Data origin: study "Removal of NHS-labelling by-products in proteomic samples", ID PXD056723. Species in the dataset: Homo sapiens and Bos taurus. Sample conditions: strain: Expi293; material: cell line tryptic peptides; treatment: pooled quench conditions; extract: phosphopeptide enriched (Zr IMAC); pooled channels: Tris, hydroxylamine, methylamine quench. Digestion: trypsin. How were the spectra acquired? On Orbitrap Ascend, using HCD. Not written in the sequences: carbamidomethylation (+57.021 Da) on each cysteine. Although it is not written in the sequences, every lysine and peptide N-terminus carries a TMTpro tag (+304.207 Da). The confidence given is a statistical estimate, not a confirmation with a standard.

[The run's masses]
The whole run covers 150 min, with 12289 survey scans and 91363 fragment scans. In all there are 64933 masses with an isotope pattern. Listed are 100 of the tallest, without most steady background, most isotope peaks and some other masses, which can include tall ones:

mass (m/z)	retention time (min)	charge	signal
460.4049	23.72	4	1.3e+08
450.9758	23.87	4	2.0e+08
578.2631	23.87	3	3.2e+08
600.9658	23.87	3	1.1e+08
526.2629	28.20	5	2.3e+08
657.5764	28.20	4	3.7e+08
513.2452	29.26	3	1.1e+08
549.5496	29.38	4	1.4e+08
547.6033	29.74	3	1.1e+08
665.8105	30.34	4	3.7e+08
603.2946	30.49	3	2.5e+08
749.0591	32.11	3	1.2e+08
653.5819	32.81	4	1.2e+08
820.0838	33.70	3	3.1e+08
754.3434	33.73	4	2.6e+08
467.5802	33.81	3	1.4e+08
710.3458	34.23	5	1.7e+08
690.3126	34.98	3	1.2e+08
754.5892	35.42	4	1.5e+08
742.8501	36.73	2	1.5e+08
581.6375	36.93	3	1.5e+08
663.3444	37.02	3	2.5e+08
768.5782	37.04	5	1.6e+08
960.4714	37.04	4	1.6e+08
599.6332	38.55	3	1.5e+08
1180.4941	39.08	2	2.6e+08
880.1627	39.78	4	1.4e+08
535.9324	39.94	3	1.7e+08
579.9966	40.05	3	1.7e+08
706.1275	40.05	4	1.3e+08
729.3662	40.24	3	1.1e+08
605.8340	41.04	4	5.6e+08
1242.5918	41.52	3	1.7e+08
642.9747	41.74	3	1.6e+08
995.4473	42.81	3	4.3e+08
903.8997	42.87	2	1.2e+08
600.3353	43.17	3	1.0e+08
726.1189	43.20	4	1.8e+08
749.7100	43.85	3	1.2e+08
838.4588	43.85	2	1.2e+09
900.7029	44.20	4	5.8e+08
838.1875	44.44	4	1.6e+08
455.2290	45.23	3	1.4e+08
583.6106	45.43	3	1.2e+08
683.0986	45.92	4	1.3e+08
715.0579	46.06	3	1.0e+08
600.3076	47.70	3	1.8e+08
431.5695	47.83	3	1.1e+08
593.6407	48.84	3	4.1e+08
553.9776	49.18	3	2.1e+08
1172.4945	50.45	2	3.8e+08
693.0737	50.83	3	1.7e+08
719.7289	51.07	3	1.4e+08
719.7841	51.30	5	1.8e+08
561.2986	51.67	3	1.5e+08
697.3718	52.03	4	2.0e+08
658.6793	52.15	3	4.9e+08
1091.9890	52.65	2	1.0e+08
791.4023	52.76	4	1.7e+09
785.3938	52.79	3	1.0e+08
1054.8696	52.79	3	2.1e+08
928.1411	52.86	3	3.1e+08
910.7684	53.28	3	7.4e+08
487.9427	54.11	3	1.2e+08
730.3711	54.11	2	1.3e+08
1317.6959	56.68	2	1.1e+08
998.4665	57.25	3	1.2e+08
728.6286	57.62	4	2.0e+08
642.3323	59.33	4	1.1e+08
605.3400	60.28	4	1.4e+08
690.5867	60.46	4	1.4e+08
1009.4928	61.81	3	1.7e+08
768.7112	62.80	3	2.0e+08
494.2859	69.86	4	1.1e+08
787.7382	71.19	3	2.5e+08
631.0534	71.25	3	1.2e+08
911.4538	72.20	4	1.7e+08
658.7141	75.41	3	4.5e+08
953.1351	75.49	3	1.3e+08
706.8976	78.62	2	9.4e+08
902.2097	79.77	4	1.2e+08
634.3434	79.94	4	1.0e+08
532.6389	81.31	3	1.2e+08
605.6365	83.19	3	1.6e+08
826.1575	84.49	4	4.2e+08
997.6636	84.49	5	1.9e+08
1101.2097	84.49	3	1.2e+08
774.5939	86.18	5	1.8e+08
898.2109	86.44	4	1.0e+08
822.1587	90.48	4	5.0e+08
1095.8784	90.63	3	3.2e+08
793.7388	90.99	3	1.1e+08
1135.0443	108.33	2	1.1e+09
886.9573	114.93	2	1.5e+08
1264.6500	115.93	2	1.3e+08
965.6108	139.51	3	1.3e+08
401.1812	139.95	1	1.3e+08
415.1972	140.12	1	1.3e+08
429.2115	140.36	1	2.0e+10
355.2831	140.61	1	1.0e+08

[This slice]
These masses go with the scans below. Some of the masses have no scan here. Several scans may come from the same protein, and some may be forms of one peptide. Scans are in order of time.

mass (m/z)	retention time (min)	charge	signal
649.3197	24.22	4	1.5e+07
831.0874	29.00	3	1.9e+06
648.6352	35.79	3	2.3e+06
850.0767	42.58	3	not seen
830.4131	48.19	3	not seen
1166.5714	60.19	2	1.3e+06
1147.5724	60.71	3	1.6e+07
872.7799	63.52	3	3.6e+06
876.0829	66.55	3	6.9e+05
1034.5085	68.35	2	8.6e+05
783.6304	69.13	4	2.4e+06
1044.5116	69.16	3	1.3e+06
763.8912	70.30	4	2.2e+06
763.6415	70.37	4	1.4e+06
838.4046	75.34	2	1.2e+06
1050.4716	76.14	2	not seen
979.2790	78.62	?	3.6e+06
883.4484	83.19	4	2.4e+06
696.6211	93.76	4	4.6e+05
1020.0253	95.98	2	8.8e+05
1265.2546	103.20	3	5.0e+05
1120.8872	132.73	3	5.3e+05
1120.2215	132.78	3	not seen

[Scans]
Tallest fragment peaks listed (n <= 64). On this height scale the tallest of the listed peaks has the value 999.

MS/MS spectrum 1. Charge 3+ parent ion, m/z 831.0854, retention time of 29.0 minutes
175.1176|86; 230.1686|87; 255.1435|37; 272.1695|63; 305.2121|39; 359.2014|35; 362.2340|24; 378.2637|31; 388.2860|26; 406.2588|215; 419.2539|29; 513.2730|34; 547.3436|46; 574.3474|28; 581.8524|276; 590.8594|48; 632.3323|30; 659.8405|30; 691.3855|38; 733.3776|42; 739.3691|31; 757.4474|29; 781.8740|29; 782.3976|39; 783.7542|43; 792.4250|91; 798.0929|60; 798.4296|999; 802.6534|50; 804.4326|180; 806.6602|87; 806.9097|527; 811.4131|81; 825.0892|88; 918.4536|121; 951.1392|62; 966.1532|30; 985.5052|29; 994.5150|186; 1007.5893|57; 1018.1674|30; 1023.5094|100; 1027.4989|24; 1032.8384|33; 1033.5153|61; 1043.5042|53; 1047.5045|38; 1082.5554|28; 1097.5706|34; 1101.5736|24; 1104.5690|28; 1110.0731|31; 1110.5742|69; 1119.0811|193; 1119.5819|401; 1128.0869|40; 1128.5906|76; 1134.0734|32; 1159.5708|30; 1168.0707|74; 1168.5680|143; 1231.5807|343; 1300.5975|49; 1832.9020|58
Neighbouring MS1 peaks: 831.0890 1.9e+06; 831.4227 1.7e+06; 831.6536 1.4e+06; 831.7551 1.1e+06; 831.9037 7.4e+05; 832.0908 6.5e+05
Suggested sequence: TPASKS(+79.97)PSEGQTATTSPR
How sure: firm, 98%
Alternative assignments: -
Explained peaks:
ion	m/z
precursor-H3PO4+++	798.43
b10-H2O++	806.91
y12	1231.58
b6-H3PO4++	581.85
b1	406.26
y17-H3PO4++	994.52
y9	918.45
precursor-H2O+++	825.09
y1	175.12
y2	272.17
y17++	1043.50
y13-H3PO4	1300.60
b5++	547.34
y7	733.38
cleaved tag	305.21
y10	1047.50
y2-NH3	255.14
y3	359.20
a1	378.26
y6	632.33
b3	574.35

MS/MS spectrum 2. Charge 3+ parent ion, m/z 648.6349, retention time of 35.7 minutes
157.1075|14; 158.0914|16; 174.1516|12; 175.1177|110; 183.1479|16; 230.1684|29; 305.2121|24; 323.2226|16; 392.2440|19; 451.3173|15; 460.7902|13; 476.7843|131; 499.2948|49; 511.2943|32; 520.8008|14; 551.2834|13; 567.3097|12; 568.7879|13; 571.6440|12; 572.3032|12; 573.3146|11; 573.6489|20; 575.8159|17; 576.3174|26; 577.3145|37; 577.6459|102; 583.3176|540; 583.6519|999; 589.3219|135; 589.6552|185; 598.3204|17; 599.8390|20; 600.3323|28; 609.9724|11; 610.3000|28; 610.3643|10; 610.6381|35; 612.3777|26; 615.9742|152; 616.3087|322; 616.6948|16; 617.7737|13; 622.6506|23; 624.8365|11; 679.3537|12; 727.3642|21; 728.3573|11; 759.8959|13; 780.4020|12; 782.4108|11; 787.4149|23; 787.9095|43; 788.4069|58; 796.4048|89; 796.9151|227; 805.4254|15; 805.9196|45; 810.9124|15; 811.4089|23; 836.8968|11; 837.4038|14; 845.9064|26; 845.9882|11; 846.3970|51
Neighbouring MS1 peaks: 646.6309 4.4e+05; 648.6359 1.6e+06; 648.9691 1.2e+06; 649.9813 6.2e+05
Suggested sequence: SHS(+79.97)ES(+79.97)PSRLPINR
How sure: good, 90%
Alternative assignments: -
Explained peaks:
ion	m/z
precursor-H3PO4+++ isotope	616.31
precursor-H3PO4+++	615.97
y8++	476.78
y1	175.12
y4	499.29
b2-H2O	511.29
y5	612.38
cleaved tag	305.21
b4-H3PO4	727.36
b1	392.24
y10-H3PO4++	575.82
b3-H3PO4	598.32
y1-NH3	158.09
y1-H2O	157.11
y9-H2O++	551.28
b8-H3PO4++	617.77

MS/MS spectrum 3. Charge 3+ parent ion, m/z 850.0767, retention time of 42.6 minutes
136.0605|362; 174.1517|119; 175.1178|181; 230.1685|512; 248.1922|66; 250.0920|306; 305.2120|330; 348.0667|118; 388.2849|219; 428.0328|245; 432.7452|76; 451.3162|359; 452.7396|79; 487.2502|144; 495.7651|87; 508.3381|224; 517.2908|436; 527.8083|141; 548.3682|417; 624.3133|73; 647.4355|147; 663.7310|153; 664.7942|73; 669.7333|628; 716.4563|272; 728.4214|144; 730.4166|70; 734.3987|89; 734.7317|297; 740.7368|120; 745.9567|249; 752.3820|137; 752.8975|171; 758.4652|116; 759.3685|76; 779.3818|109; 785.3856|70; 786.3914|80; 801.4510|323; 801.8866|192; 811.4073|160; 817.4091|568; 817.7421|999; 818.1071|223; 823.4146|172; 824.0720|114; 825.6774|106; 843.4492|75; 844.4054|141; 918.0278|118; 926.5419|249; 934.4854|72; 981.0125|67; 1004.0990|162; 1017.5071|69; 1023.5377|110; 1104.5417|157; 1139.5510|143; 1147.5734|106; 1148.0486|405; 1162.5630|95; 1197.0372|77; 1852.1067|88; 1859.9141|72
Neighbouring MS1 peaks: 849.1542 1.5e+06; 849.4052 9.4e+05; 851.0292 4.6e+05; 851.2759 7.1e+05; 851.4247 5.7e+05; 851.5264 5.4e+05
Suggested sequence: RSSNDSLNS(+79.97)VSSSDGYGK
How sure: tentative, 50%
Alternative assignments: RSSNDS(+79.97)LNSVSSSDGYGK (speculative, 30%); none of these (speculative, 20%)
The fragments leave the site open.
Explained peaks (first sequence):
ion	m/z
precursor-H3PO4+++ isotope	817.74
precursor-H3PO4+++	817.41
y1	451.32
cleaved tag	305.21
y2	508.34
y8	1104.54
y4	728.42
y5	843.45
b9-NH3++	664.79
b9-H3PO4++	624.31
y7	1017.51

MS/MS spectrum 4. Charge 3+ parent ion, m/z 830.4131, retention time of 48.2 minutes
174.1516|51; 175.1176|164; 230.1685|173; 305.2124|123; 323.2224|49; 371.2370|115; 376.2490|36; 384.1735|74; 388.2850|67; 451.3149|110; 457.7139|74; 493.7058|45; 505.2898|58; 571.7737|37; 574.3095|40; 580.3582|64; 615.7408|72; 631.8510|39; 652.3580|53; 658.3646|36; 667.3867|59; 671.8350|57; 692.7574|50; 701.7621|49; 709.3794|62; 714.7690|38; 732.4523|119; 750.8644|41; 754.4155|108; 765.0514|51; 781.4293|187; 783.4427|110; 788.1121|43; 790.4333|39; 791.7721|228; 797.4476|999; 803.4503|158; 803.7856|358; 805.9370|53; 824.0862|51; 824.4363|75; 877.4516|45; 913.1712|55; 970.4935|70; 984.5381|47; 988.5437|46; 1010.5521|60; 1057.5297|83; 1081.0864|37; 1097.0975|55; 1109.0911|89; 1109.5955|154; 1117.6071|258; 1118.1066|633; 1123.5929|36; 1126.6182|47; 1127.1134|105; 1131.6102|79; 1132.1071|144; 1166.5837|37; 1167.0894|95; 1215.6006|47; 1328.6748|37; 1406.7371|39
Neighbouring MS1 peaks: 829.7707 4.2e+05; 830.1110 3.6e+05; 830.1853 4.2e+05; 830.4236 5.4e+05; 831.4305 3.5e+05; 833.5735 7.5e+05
Suggested sequence: RTGSSSS(+79.97)ILSASSESSEK via the M+1 peak
How sure: speculative, 35%
Alternative assignments: RTGSSS(+79.97)SILSASSESSEK via the M+1 peak (speculative, 30%); RTGSS(+79.97)SSILSASSESSEK via the M+1 peak (speculative, 15%); RTGS(+79.97)SSSILSASSESSEK via the M+1 peak (speculative, 5%); none of these (speculative, 15%)
The fragments leave the site open.
Explained peaks (first sequence):
ion	m/z
cleaved tag	305.21
y1	451.31
y4	754.42
y7	1057.53
y6	970.49
y2	580.36
y3	667.39
b10-H2O++	671.84
precursor-H2O+++	824.09
y9	1215.60
b12-H2O++	750.86
b10-H3PO4++	631.85
b8-H2O++	571.77
y10	1328.67

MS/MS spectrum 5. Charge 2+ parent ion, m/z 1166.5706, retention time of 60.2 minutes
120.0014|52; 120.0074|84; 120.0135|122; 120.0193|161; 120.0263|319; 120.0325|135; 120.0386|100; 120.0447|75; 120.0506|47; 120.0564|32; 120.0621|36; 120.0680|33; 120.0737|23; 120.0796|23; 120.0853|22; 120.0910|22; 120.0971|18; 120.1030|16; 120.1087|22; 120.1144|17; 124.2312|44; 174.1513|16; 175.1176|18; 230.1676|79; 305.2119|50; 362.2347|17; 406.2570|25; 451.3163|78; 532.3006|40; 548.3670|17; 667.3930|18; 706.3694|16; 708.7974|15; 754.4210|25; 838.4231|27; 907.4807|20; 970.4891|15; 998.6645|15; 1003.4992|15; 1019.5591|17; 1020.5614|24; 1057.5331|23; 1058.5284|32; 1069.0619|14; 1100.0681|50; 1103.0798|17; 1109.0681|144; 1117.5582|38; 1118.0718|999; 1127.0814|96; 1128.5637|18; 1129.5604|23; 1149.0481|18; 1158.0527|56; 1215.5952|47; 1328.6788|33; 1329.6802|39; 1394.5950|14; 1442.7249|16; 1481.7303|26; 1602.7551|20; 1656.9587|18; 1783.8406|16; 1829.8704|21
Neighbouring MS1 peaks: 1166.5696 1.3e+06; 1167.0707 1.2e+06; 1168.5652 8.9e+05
Suggested sequence: TGS(+79.97)SSSILSASSESSEK
How sure: tentative, 55%
Alternative assignments: TGSSS(+79.97)SILSASSESSEK (speculative, 15%); TGSSSS(+79.97)ILSASSESSEK (speculative, 10%); TGSS(+79.97)SSILSASSESSEK (speculative, 10%)
The fragments leave the site open.
Explained peaks (first sequence):
ion	m/z
y1	451.32
precursor-NH3++	1158.05
cleaved tag	305.21
y9	1215.60
b3-H3PO4	532.30
y10 isotope	1329.68
b8	1117.56
y10	1328.68
y4	754.42
b1	406.26
y7	1057.53
y8 isotope	1129.56
y3	667.39
y8	1128.56
b8-H3PO4	1019.56
b16-H3PO4	1783.84
b5-H3PO4	706.37
y6	970.49

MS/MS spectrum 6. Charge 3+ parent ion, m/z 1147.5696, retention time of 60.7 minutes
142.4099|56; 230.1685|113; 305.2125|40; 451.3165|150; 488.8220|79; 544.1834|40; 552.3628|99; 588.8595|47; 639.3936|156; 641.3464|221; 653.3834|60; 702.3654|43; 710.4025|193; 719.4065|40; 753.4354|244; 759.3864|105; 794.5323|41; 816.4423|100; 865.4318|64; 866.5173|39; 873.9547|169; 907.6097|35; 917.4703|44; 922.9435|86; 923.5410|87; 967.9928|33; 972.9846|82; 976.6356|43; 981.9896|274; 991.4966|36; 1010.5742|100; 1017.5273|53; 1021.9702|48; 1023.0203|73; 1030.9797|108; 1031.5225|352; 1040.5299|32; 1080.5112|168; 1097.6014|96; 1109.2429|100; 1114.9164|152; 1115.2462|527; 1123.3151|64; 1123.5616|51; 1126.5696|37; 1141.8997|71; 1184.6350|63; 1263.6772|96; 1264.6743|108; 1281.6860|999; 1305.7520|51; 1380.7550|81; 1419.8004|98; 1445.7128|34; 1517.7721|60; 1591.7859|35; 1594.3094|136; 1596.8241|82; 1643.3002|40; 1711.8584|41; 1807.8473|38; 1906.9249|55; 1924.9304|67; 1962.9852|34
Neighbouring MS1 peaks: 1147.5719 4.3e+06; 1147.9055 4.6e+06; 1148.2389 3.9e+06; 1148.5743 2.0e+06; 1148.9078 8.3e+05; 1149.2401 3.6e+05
Suggested sequence: GKLS(+79.97)AEENPDDSEVPSSSGINSTK
How sure: firm, 98%
Alternative assignments: -
Explained peaks:
ion	m/z
y10	1281.69
precursor-H3PO4+++ isotope	1115.25
b14-H3PO4++	1031.52
b13-H3PO4++	981.99
y4	753.44
y10++	641.35
b8-H3PO4++	710.40
b11-H3PO4++	873.95
b14++	1080.51
y3	639.39
precursor-H3PO4+++	1114.92
y1	451.32
y10-H2O isotope	1264.67
b13++	1030.98
b8++	759.39
b10-H3PO4++	816.44
y7	1010.57
y2	552.36
b8-H3PO4	1419.80
y8	1097.60
y10-H2O	1263.68
y6	923.54
b11++	922.94
y13	1596.82
y11	1380.76
b4-H3PO4++	488.82
precursor-NH3+++	1141.90
b10++	865.43
y9	1184.64
b8	1517.77
b7-H3PO4++	653.38
b16-H3PO4++	1123.56
b7-H3PO4	1305.75
b13-H2O++	1021.97
b6-H3PO4++	588.86
b12-H3PO4++	917.47
b7++	702.37
b4-H3PO4	976.64
b2	794.53
y14	1711.86
internal-PDDSE	544.18
cleaved tag	305.21
y5	866.52
b3	907.61
b13-H3PO4	1962.99

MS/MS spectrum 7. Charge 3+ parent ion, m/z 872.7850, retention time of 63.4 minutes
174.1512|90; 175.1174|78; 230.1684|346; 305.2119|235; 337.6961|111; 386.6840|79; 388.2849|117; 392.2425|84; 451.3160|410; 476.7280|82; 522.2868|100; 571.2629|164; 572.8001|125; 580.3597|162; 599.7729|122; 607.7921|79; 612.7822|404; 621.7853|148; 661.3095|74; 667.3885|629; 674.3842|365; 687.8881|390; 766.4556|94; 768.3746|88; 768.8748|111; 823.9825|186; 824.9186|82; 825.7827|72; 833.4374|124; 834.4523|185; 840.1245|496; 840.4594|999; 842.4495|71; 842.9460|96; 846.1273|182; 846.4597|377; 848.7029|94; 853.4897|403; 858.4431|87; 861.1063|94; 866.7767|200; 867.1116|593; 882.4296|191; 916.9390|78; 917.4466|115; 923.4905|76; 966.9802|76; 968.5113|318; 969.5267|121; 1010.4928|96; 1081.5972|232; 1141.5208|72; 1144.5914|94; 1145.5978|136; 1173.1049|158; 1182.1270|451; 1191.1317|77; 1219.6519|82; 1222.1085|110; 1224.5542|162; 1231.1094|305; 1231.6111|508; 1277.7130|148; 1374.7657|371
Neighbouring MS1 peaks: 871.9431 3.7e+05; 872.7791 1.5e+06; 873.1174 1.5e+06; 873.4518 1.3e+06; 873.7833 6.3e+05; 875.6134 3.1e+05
Suggested sequence: SGRS(+79.97)PTGNTPPVIDSVSEK
How sure: firm, 98%
Alternative assignments: -
Explained peaks:
ion	m/z
precursor-H3PO4+++ isotope	840.46
y3	667.39
precursor-NH3+++	867.11
precursor-H3PO4+++	840.12
y1	451.32
b9-H2O++	612.78
y5	853.49
y10++	687.89
y10	1374.77
b4-H3PO4	674.38
y6	968.51
cleaved tag	305.21
y7	1081.60
precursor-H2O+++	866.78
b14++	882.43
b8++	571.26
b9-H2O	1224.55
y2	580.36
y9	1277.71
b9++	621.79
b9-H3PO4++	572.80
b14-H3PO4++	833.44
b15-H2O++ isotope	917.45
b12++ isotope	768.87
b4-H3PO4++	337.70
internal-PPVID	522.29
b9-H3PO4	1144.59
y4	766.46
b12++	768.37
b1	392.24
b13++	824.92
b6-H2O++	476.73
b4++	386.68
b15-H2O++	916.94
b10-H2O++	661.31
b8	1141.52

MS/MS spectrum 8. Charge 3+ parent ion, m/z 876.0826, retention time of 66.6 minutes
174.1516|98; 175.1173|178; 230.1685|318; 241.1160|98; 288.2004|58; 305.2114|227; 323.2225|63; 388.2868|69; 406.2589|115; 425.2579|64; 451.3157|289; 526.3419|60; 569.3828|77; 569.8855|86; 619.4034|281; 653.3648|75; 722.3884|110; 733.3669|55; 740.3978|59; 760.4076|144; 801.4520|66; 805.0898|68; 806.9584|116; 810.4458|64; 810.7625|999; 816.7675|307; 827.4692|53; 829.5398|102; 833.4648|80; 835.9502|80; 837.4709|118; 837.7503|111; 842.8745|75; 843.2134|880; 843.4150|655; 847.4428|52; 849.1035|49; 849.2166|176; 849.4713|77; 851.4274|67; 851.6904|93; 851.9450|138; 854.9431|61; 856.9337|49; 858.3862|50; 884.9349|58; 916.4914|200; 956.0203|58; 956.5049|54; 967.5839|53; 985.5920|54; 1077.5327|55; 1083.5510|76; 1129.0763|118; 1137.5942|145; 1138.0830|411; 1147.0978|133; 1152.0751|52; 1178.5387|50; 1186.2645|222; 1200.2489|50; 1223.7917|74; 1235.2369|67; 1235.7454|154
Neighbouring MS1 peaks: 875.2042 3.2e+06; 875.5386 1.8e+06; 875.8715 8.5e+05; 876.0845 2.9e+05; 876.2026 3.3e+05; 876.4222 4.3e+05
Suggested sequence: TVAS(+79.97)DLQKCDS(+79.97)VEHLR
How sure: good, 85%
Alternative assignments: none of these (speculative, 15%)
Explained peaks:
ion	m/z
cleaved tag	305.21
y1	175.12
b5-H3PO4	760.41
b1	406.26
y6-H3PO4	722.39
y11-H3PO4++	835.95
y5	653.36
y3	425.26
y11++	884.93
y2	288.20
b5	858.39

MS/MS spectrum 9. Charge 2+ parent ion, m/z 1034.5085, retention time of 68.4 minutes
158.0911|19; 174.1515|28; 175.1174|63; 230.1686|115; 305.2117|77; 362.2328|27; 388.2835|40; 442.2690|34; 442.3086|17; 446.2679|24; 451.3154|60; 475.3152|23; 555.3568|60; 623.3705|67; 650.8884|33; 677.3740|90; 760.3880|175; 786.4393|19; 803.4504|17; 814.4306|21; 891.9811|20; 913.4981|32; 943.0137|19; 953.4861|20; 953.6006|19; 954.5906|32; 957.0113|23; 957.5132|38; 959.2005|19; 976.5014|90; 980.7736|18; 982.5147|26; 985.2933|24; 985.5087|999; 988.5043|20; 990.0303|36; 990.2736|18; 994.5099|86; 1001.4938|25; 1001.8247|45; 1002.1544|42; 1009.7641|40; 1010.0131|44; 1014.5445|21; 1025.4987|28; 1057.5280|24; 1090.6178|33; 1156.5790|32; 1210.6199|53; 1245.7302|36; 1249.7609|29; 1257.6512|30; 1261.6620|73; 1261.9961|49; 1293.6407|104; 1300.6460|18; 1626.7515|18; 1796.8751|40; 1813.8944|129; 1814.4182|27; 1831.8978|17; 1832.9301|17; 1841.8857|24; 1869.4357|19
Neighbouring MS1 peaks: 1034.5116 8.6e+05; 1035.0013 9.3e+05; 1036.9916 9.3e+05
Suggested sequence: GLSDHVS(+79.97)LDGQELGTR
How sure: good, 90%
Alternative assignments: -
Explained peaks:
ion	m/z
precursor-H3PO4++	985.51
y7	760.39
y12-H3PO4	1293.64
b4	677.37
cleaved tag	305.21
y1	175.12
b9-H3PO4	1210.62
b6	913.50
y11-H3PO4	1156.58
precursor-H2O++	1025.50
b1	362.23
b7-H3PO4	982.51
y4	446.27
b2	475.32
b5	814.43
y9	988.50
a5	786.44
y1-NH3	158.09

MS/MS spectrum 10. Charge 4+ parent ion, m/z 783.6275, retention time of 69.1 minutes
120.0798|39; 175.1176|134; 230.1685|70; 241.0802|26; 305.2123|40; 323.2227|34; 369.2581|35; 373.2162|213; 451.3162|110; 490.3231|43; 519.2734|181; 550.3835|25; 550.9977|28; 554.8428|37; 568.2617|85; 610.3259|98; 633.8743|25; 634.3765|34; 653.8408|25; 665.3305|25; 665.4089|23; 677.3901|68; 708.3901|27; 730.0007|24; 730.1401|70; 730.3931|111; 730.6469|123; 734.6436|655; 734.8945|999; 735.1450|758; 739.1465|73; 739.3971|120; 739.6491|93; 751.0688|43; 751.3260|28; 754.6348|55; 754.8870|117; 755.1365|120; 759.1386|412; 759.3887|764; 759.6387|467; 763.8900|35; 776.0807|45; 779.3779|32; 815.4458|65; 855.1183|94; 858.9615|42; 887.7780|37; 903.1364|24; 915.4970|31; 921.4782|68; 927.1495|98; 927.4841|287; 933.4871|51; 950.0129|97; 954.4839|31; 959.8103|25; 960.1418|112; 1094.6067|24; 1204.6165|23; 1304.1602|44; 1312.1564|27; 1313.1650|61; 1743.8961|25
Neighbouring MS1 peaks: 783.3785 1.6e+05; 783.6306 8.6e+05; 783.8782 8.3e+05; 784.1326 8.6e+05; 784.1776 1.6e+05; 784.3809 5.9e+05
Suggested sequence: KLEESASFESLS(+79.97)PSSRPAS(+79.97)PTR
How sure: good, 90%
Alternative assignments: -
Explained peaks:
ion	m/z
precursor-H3PO4++++ isotope	759.39
precursor-H3PO4++++ 2nd isotope	759.64
precursor-H3PO4++++	759.14
y3	373.22
y10-H3PO4++	519.27
y1	175.12
y6-H3PO4	610.33
b12-H3PO4++	950.01
y10++	568.26
b7++	677.39
b9++	815.45
b3++	490.32
b10++	858.96
cleaved tag	305.21
imm(F)	120.08
b4++	554.84
b1++	369.26
b6++ isotope	634.38
precursor-NH3++++	779.38
b11++	915.50
b6++	633.87

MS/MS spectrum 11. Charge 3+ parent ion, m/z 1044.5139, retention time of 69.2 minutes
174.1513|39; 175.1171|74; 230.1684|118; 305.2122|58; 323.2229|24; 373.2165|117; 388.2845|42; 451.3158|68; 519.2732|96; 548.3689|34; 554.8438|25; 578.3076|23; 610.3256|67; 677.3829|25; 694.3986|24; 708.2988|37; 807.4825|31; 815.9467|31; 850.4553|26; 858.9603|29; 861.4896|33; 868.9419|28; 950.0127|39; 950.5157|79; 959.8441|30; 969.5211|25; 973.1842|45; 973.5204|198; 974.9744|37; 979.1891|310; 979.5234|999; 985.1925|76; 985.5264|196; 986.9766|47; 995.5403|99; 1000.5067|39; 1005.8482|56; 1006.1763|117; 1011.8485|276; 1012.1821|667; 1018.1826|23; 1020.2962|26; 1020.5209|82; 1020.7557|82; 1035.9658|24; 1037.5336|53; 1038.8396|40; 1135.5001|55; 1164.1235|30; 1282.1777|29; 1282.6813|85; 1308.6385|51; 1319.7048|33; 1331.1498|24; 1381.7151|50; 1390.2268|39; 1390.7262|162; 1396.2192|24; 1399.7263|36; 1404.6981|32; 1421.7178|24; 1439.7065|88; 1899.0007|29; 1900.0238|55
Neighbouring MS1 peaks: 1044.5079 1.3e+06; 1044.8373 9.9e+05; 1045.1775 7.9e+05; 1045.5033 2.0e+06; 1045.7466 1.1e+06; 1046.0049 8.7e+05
Same neutral mass as scan 10, in a different charge state and at about the same time. Recurring here: scan 10's b4++, b7++, b10++, y1 and y3.
Suggested sequence: KLEESASFESLS(+79.97)PSSRPAS(+79.97)PTR
How sure: good, 85%
Alternative assignments: none of these (speculative, 15%)
Explained peaks:
ion	m/z
precursor-H3PO4+++ isotope	1012.18
precursor-H3PO4+++	1011.85
y3	373.22
y10-H3PO4++	519.27
b12-H3PO4++ isotope	950.52
y1	175.12
y6-H3PO4	610.33
cleaved tag	305.21
y10-H3PO4	1037.53
precursor-NH3+++	1038.84
b12-H3PO4++	950.01
y6	708.30
b10++	858.96
b12-H3PO4	1899.00
b10-NH3++	850.46
b4++	554.84
b7++	677.38
b19-H3PO4++	1331.15

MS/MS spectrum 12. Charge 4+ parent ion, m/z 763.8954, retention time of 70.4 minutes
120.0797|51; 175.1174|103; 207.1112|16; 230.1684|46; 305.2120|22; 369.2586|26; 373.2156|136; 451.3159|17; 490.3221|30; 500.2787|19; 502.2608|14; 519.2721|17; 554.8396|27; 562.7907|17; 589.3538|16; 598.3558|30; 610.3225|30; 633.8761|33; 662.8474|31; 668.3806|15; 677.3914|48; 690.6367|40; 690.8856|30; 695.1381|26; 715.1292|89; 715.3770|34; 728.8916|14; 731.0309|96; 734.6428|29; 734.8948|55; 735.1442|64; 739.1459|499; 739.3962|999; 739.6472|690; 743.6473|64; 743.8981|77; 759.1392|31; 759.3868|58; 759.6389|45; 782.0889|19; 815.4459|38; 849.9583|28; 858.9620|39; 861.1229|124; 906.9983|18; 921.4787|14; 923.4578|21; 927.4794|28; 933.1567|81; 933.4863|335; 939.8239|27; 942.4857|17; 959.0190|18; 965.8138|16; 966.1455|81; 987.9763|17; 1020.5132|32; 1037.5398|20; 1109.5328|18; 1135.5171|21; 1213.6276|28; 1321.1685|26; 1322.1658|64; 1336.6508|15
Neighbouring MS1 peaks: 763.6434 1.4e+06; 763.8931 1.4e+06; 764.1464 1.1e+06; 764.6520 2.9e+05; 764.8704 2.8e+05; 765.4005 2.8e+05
Suggested sequence: KLEESASFESLSPSSRPAS(+79.97)PTR via the M+1 peak
How sure: good, 90%
Alternative assignments: -
Explained peaks:
ion	m/z
precursor-H3PO4++++ isotope	739.40
precursor-H3PO4++++ 2nd isotope	739.65
precursor-H3PO4++++	739.15
y3	373.22
y1	175.12
precursor-NH3++++	759.39
imm(F)	120.08
b7++	677.39
precursor-NH3++++ isotope	759.64
b10++	858.96
b9++	815.45
b6++	633.88
y13-H3PO4++	662.85
precursor-H2O++++	759.14
b5++	598.36
b3++	490.32
y6-H3PO4	610.32
b10-H2O++	849.96
b4++	554.84
b1++	369.26
cleaved tag	305.21
y18-H3PO4++	923.46
y10	1135.52
y10-H3PO4	1037.54
b16+++	782.09
b11-NH3++	907.00
b12++	959.02
y11-H3PO4++	562.79
y10-H3PO4++	519.27
y19-H3PO4++	987.98
b5-H2O++	589.35
b7-H2O++	668.38

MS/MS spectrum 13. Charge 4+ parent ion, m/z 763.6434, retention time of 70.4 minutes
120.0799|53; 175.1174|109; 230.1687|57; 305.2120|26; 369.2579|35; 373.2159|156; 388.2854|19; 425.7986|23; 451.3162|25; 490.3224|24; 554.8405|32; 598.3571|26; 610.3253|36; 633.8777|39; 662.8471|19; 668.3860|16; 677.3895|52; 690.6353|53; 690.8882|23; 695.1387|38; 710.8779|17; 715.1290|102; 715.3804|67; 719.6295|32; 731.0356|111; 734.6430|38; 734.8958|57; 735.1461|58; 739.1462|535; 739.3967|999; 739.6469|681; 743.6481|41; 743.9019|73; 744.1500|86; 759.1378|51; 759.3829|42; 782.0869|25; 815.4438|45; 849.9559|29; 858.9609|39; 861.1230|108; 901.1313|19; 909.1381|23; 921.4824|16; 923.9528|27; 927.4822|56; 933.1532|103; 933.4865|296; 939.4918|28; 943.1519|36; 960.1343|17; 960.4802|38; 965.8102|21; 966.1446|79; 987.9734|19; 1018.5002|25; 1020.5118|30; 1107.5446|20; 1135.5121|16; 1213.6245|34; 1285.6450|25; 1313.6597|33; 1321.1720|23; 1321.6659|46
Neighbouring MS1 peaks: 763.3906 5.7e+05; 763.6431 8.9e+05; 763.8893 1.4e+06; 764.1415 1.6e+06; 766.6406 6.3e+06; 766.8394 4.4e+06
Against scan 10, the neutral mass is about 79.94 Da lighter. Recurring here: that scan's b3++, b4++, b6++, b7++, b9++, b10++, y1 and y3.
Suggested sequence: KLEESASFESLSPSSRPAS(+79.97)PTR
How sure: good, 90%
Alternative assignments: -
Explained peaks:
ion	m/z
precursor-H3PO4++++ isotope	739.40
precursor-H3PO4++++ 2nd isotope	739.65
precursor-H3PO4++++	739.15
y3	373.22
y1	175.12
imm(F)	120.08
b7++	677.39
precursor-H2O++++	759.14
b9++	815.44
precursor-NH3++++	759.38
b10++	858.96
b6++	633.88
y6-H3PO4	610.33
b1++	369.26
b4++	554.84
b10-H2O++	849.96
cleaved tag	305.21
b5++	598.36
b16+++	782.09
b3++	490.32
b2++	425.80
y13-H3PO4++	662.85
y19-H3PO4++	987.97
b7-H2O++	668.39
y10	1135.51

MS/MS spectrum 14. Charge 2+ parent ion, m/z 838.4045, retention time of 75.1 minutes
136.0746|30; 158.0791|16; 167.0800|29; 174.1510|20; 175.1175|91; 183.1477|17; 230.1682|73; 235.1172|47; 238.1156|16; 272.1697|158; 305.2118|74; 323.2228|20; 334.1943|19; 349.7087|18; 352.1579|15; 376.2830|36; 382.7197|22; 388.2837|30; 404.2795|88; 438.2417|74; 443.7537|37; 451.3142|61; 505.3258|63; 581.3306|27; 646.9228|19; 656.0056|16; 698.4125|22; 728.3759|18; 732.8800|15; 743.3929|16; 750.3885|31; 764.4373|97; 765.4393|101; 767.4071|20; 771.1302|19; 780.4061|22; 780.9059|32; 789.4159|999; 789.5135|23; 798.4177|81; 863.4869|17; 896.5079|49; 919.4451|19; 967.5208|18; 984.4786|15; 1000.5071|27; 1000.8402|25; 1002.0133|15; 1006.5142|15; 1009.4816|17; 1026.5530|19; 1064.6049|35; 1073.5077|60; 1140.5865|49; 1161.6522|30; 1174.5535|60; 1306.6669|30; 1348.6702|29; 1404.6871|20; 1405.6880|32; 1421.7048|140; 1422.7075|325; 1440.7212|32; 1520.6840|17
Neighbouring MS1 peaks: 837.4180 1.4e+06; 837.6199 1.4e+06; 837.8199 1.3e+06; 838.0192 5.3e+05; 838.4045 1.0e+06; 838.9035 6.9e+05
Suggested sequence: VTPFNYNPS(+79.97)PR
How sure: firm, 99%
Alternative assignments: -
Explained peaks:
ion	m/z
precursor-H3PO4++	789.42
y2	272.17
y1	175.12
b1	404.28
cleaved tag	305.21
y4-H3PO4	438.24
b2	505.33
y10-H3PO4	1174.55
y9-H3PO4	1073.51
b7	1140.59
a1	376.28
b9-H3PO4	1306.67
imm(Y)	136.07
b6	1026.55
b5	863.49

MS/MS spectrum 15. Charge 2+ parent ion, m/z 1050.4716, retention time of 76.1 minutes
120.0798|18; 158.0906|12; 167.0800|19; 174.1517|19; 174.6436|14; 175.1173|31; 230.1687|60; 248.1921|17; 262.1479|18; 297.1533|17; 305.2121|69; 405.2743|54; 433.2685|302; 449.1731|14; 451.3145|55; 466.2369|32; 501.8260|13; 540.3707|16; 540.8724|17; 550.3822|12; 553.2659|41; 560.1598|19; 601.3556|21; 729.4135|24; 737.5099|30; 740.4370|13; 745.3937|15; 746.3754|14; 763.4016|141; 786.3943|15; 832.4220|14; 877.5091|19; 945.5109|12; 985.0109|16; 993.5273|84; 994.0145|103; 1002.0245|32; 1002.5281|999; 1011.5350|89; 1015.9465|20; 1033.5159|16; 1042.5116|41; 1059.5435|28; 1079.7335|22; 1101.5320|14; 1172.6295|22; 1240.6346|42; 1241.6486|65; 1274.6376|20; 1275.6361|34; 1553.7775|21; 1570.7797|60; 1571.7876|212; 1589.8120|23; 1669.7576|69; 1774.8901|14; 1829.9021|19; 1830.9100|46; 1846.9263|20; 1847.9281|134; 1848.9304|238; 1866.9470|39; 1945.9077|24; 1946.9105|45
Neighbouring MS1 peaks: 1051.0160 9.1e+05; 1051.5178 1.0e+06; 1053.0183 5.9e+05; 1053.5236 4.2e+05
Suggested sequence: unknown

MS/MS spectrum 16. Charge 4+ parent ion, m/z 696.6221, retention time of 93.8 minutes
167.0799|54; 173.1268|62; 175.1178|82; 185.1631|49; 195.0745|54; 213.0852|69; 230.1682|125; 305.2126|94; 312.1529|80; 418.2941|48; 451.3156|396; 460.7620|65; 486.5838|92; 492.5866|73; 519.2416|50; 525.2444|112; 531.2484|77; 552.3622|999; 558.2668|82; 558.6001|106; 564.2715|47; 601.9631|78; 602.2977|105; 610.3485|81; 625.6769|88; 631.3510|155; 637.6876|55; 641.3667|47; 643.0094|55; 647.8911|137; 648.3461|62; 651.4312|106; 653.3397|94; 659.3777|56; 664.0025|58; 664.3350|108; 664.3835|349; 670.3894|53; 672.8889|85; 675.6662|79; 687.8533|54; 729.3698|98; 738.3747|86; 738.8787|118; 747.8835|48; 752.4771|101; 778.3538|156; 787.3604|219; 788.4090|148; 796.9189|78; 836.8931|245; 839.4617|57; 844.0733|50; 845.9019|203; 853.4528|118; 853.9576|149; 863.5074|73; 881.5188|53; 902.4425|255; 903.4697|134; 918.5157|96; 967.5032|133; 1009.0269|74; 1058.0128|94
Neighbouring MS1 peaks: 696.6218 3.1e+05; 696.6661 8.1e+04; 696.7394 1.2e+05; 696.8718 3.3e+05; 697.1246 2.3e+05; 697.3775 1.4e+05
Suggested sequence: LSGGHS(+79.97)LHETSTVLVETVTK
How sure: fair, 80%
Alternative assignments: LS(+79.97)GGHSLHETSTVLVETVTK (speculative, 10%); LSGGHSLHET(+79.97)STVLVETVTK (speculative, 5%)
The fragments leave the site open.
Explained peaks (first sequence):
ion	m/z
y2	552.36
y1	451.32
b14++	902.44
b13-H2O++	836.89
b12-H2O++	787.36
b13++	845.90
b14-H3PO4++ isotope	853.96
b16-H3PO4++	967.50
b14-H3PO4++	853.45
y3	651.43
b14+++ isotope	602.30
y4	752.48
cleaved tag	305.21
b17-H2O++	1058.01
b10-H3PO4++	653.34
b14+++	601.96
b13-H3PO4++	796.92
b12+++	531.25
y5-H2O	863.51
y5	881.52
b1	418.29
b13+++	564.27

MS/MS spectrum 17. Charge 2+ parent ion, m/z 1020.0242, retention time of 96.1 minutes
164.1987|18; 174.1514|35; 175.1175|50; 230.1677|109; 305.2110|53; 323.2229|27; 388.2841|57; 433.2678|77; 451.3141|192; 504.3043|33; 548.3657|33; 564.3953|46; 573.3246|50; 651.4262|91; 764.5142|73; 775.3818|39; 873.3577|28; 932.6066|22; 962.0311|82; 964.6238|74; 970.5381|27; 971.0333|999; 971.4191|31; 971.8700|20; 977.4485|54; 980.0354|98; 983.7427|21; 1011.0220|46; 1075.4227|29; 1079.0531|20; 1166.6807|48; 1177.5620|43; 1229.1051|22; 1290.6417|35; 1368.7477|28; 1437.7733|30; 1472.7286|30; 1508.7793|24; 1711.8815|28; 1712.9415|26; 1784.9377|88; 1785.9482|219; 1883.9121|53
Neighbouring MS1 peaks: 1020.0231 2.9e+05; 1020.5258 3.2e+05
Suggested sequence: QAS(+79.97)SDSDSILSLK
How sure: firm, 98%
Alternative assignments: -
Explained peaks:
ion	m/z
precursor-H3PO4++	971.03
y1	451.31
y3	651.43
b1	433.27
y6	964.62
y4	764.51
cleaved tag	305.21
b3-H3PO4	573.32
y8	1166.68
precursor-H2O++	1011.02
y2	564.40
b9-H3PO4	1177.56
b5-H3PO4	775.38
b10-H3PO4	1290.64
b2	504.30
b7	1075.42
b5	873.36
y10	1368.75

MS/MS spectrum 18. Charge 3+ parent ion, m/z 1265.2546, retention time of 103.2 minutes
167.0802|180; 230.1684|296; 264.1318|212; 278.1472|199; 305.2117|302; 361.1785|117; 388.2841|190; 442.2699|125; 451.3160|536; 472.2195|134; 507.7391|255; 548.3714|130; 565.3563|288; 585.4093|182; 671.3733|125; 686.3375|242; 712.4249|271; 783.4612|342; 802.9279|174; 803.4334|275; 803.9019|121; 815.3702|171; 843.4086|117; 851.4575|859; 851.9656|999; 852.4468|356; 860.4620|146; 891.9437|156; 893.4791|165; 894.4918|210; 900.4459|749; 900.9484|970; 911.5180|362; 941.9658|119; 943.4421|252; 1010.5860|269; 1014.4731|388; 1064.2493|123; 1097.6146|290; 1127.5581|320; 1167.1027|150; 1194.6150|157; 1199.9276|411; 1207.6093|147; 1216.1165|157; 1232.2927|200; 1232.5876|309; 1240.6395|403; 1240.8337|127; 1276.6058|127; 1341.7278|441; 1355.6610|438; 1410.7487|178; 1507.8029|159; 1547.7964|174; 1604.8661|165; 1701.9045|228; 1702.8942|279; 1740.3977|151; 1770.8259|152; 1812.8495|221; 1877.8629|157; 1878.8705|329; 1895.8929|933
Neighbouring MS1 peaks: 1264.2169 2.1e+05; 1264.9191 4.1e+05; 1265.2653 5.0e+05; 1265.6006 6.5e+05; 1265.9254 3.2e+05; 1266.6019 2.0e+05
Suggested sequence: no confident match

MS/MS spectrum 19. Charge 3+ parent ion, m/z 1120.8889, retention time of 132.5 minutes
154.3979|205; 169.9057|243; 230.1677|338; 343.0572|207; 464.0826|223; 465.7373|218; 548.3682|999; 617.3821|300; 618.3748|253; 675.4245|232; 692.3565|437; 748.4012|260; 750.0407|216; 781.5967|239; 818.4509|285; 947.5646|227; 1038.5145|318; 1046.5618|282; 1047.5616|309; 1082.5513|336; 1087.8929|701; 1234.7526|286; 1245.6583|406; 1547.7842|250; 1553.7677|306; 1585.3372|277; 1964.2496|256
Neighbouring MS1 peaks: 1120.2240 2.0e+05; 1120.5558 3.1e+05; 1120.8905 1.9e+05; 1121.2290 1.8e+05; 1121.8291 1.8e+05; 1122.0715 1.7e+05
Suggested sequence: ALEAELDAQHLSETFDNIDNLS(+79.97)PK via the M+2 peak
How sure: good, 90%
Alternative assignments: -
Explained peaks:
ion	m/z
y2	548.37
b9	1245.66
b7 isotope	1047.56
b5	818.45
b7	1046.56
b11++	748.40
b3	618.37

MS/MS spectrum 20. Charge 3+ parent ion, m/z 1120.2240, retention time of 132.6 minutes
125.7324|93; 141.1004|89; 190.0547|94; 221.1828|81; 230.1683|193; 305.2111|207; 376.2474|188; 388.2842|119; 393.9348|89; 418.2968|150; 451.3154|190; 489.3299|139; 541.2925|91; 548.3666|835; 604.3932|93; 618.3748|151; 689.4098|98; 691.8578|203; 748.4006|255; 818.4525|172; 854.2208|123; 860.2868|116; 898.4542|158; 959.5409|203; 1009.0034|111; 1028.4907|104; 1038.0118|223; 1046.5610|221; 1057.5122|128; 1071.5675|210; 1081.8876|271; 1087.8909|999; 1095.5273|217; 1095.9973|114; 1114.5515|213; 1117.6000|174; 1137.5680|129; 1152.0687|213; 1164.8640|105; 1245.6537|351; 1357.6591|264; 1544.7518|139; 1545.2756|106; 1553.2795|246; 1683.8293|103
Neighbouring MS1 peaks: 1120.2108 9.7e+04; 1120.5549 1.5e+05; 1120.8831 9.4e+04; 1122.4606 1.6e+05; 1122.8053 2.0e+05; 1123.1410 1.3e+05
Suggested sequence: ALEAELDAQHLSETFDNIDNLS(+79.97)PK
How sure: firm, 99%
Alternative assignments: -
Explained peaks:
ion	m/z
y2	548.37
b9	1245.65
b11++	748.40
b16++	1038.01
b7	1046.56
precursor-NH3+++	1114.55
cleaved tag	305.21
y6-H3PO4	959.54
b10++	691.86
y1	451.32
b1	376.25
b8	1117.60
b5	818.45
b14-NH3++	898.45
b3	618.37
b2	489.33
y6	1057.51
b4	689.41

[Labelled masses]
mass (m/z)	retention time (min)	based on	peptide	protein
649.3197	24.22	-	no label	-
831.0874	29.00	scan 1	TPASKS(+79.97)PSEGQTATTSPR	APC
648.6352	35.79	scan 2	SHS(+79.97)ES(+79.97)PSRLPINR	APC
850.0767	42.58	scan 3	RSSNDSLNS(+79.97)VSSSDGYGK (site uncertain)	APC
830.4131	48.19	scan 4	RTGSSSS(+79.97)ILSASSESSEK via the M+1 peak (site uncertain)	APC
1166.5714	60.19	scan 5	TGS(+79.97)SSSILSASSESSEK (site uncertain)	APC
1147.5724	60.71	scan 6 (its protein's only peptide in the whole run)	GKLS(+79.97)AEENPDDSEVPSSSGINSTK	GTF3C3 (rests on one peptide)
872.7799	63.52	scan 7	SGRS(+79.97)PTGNTPPVIDSVSEK	APC
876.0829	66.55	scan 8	TVAS(+79.97)DLQKCDS(+79.97)VEHLR	SH3BP5L
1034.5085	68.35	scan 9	GLSDHVS(+79.97)LDGQELGTR	SH3BP5L
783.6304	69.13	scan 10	KLEESASFESLS(+79.97)PSSRPAS(+79.97)PTR	APC
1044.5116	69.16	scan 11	KLEESASFESLS(+79.97)PSSRPAS(+79.97)PTR	APC
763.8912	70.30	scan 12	KLEESASFESLSPSSRPAS(+79.97)PTR via the M+1 peak	APC
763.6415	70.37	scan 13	KLEESASFESLSPSSRPAS(+79.97)PTR	APC
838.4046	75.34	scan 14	VTPFNYNPS(+79.97)PR	APC
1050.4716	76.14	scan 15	no label	-
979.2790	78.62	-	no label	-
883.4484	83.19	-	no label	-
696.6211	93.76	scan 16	LSGGHS(+79.97)LHETSTVLVETVTK (site uncertain)	FLNC
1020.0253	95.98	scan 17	QAS(+79.97)SDSDSILSLK	APC
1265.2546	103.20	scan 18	no label	-
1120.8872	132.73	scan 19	ALEAELDAQHLSETFDNIDNLS(+79.97)PK via the M+2 peak	APC
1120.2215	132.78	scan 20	ALEAELDAQHLSETFDNIDNLS(+79.97)PK	APC

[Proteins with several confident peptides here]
- Scans 1, 2, 3, 4, 5, 7, 10, 11, 12, 13, 14, 17, 19 and 20: 10 peptides of Adenomatous polyposis coli protein (APC, P25054). These scans cover residues 759-782, 958-975, 2127-2139, 2255-2272, 2455-2476, 2531-2543, 2566-2583, 2671-2689 and 2781-2791 of its 2843 residues.
- Scans 8 and 9: 2 peptides of SH3 domain-binding protein 5-like (SH3BP5L, Q7L8J4). These scans cover residues 340-371 of its 393 residues.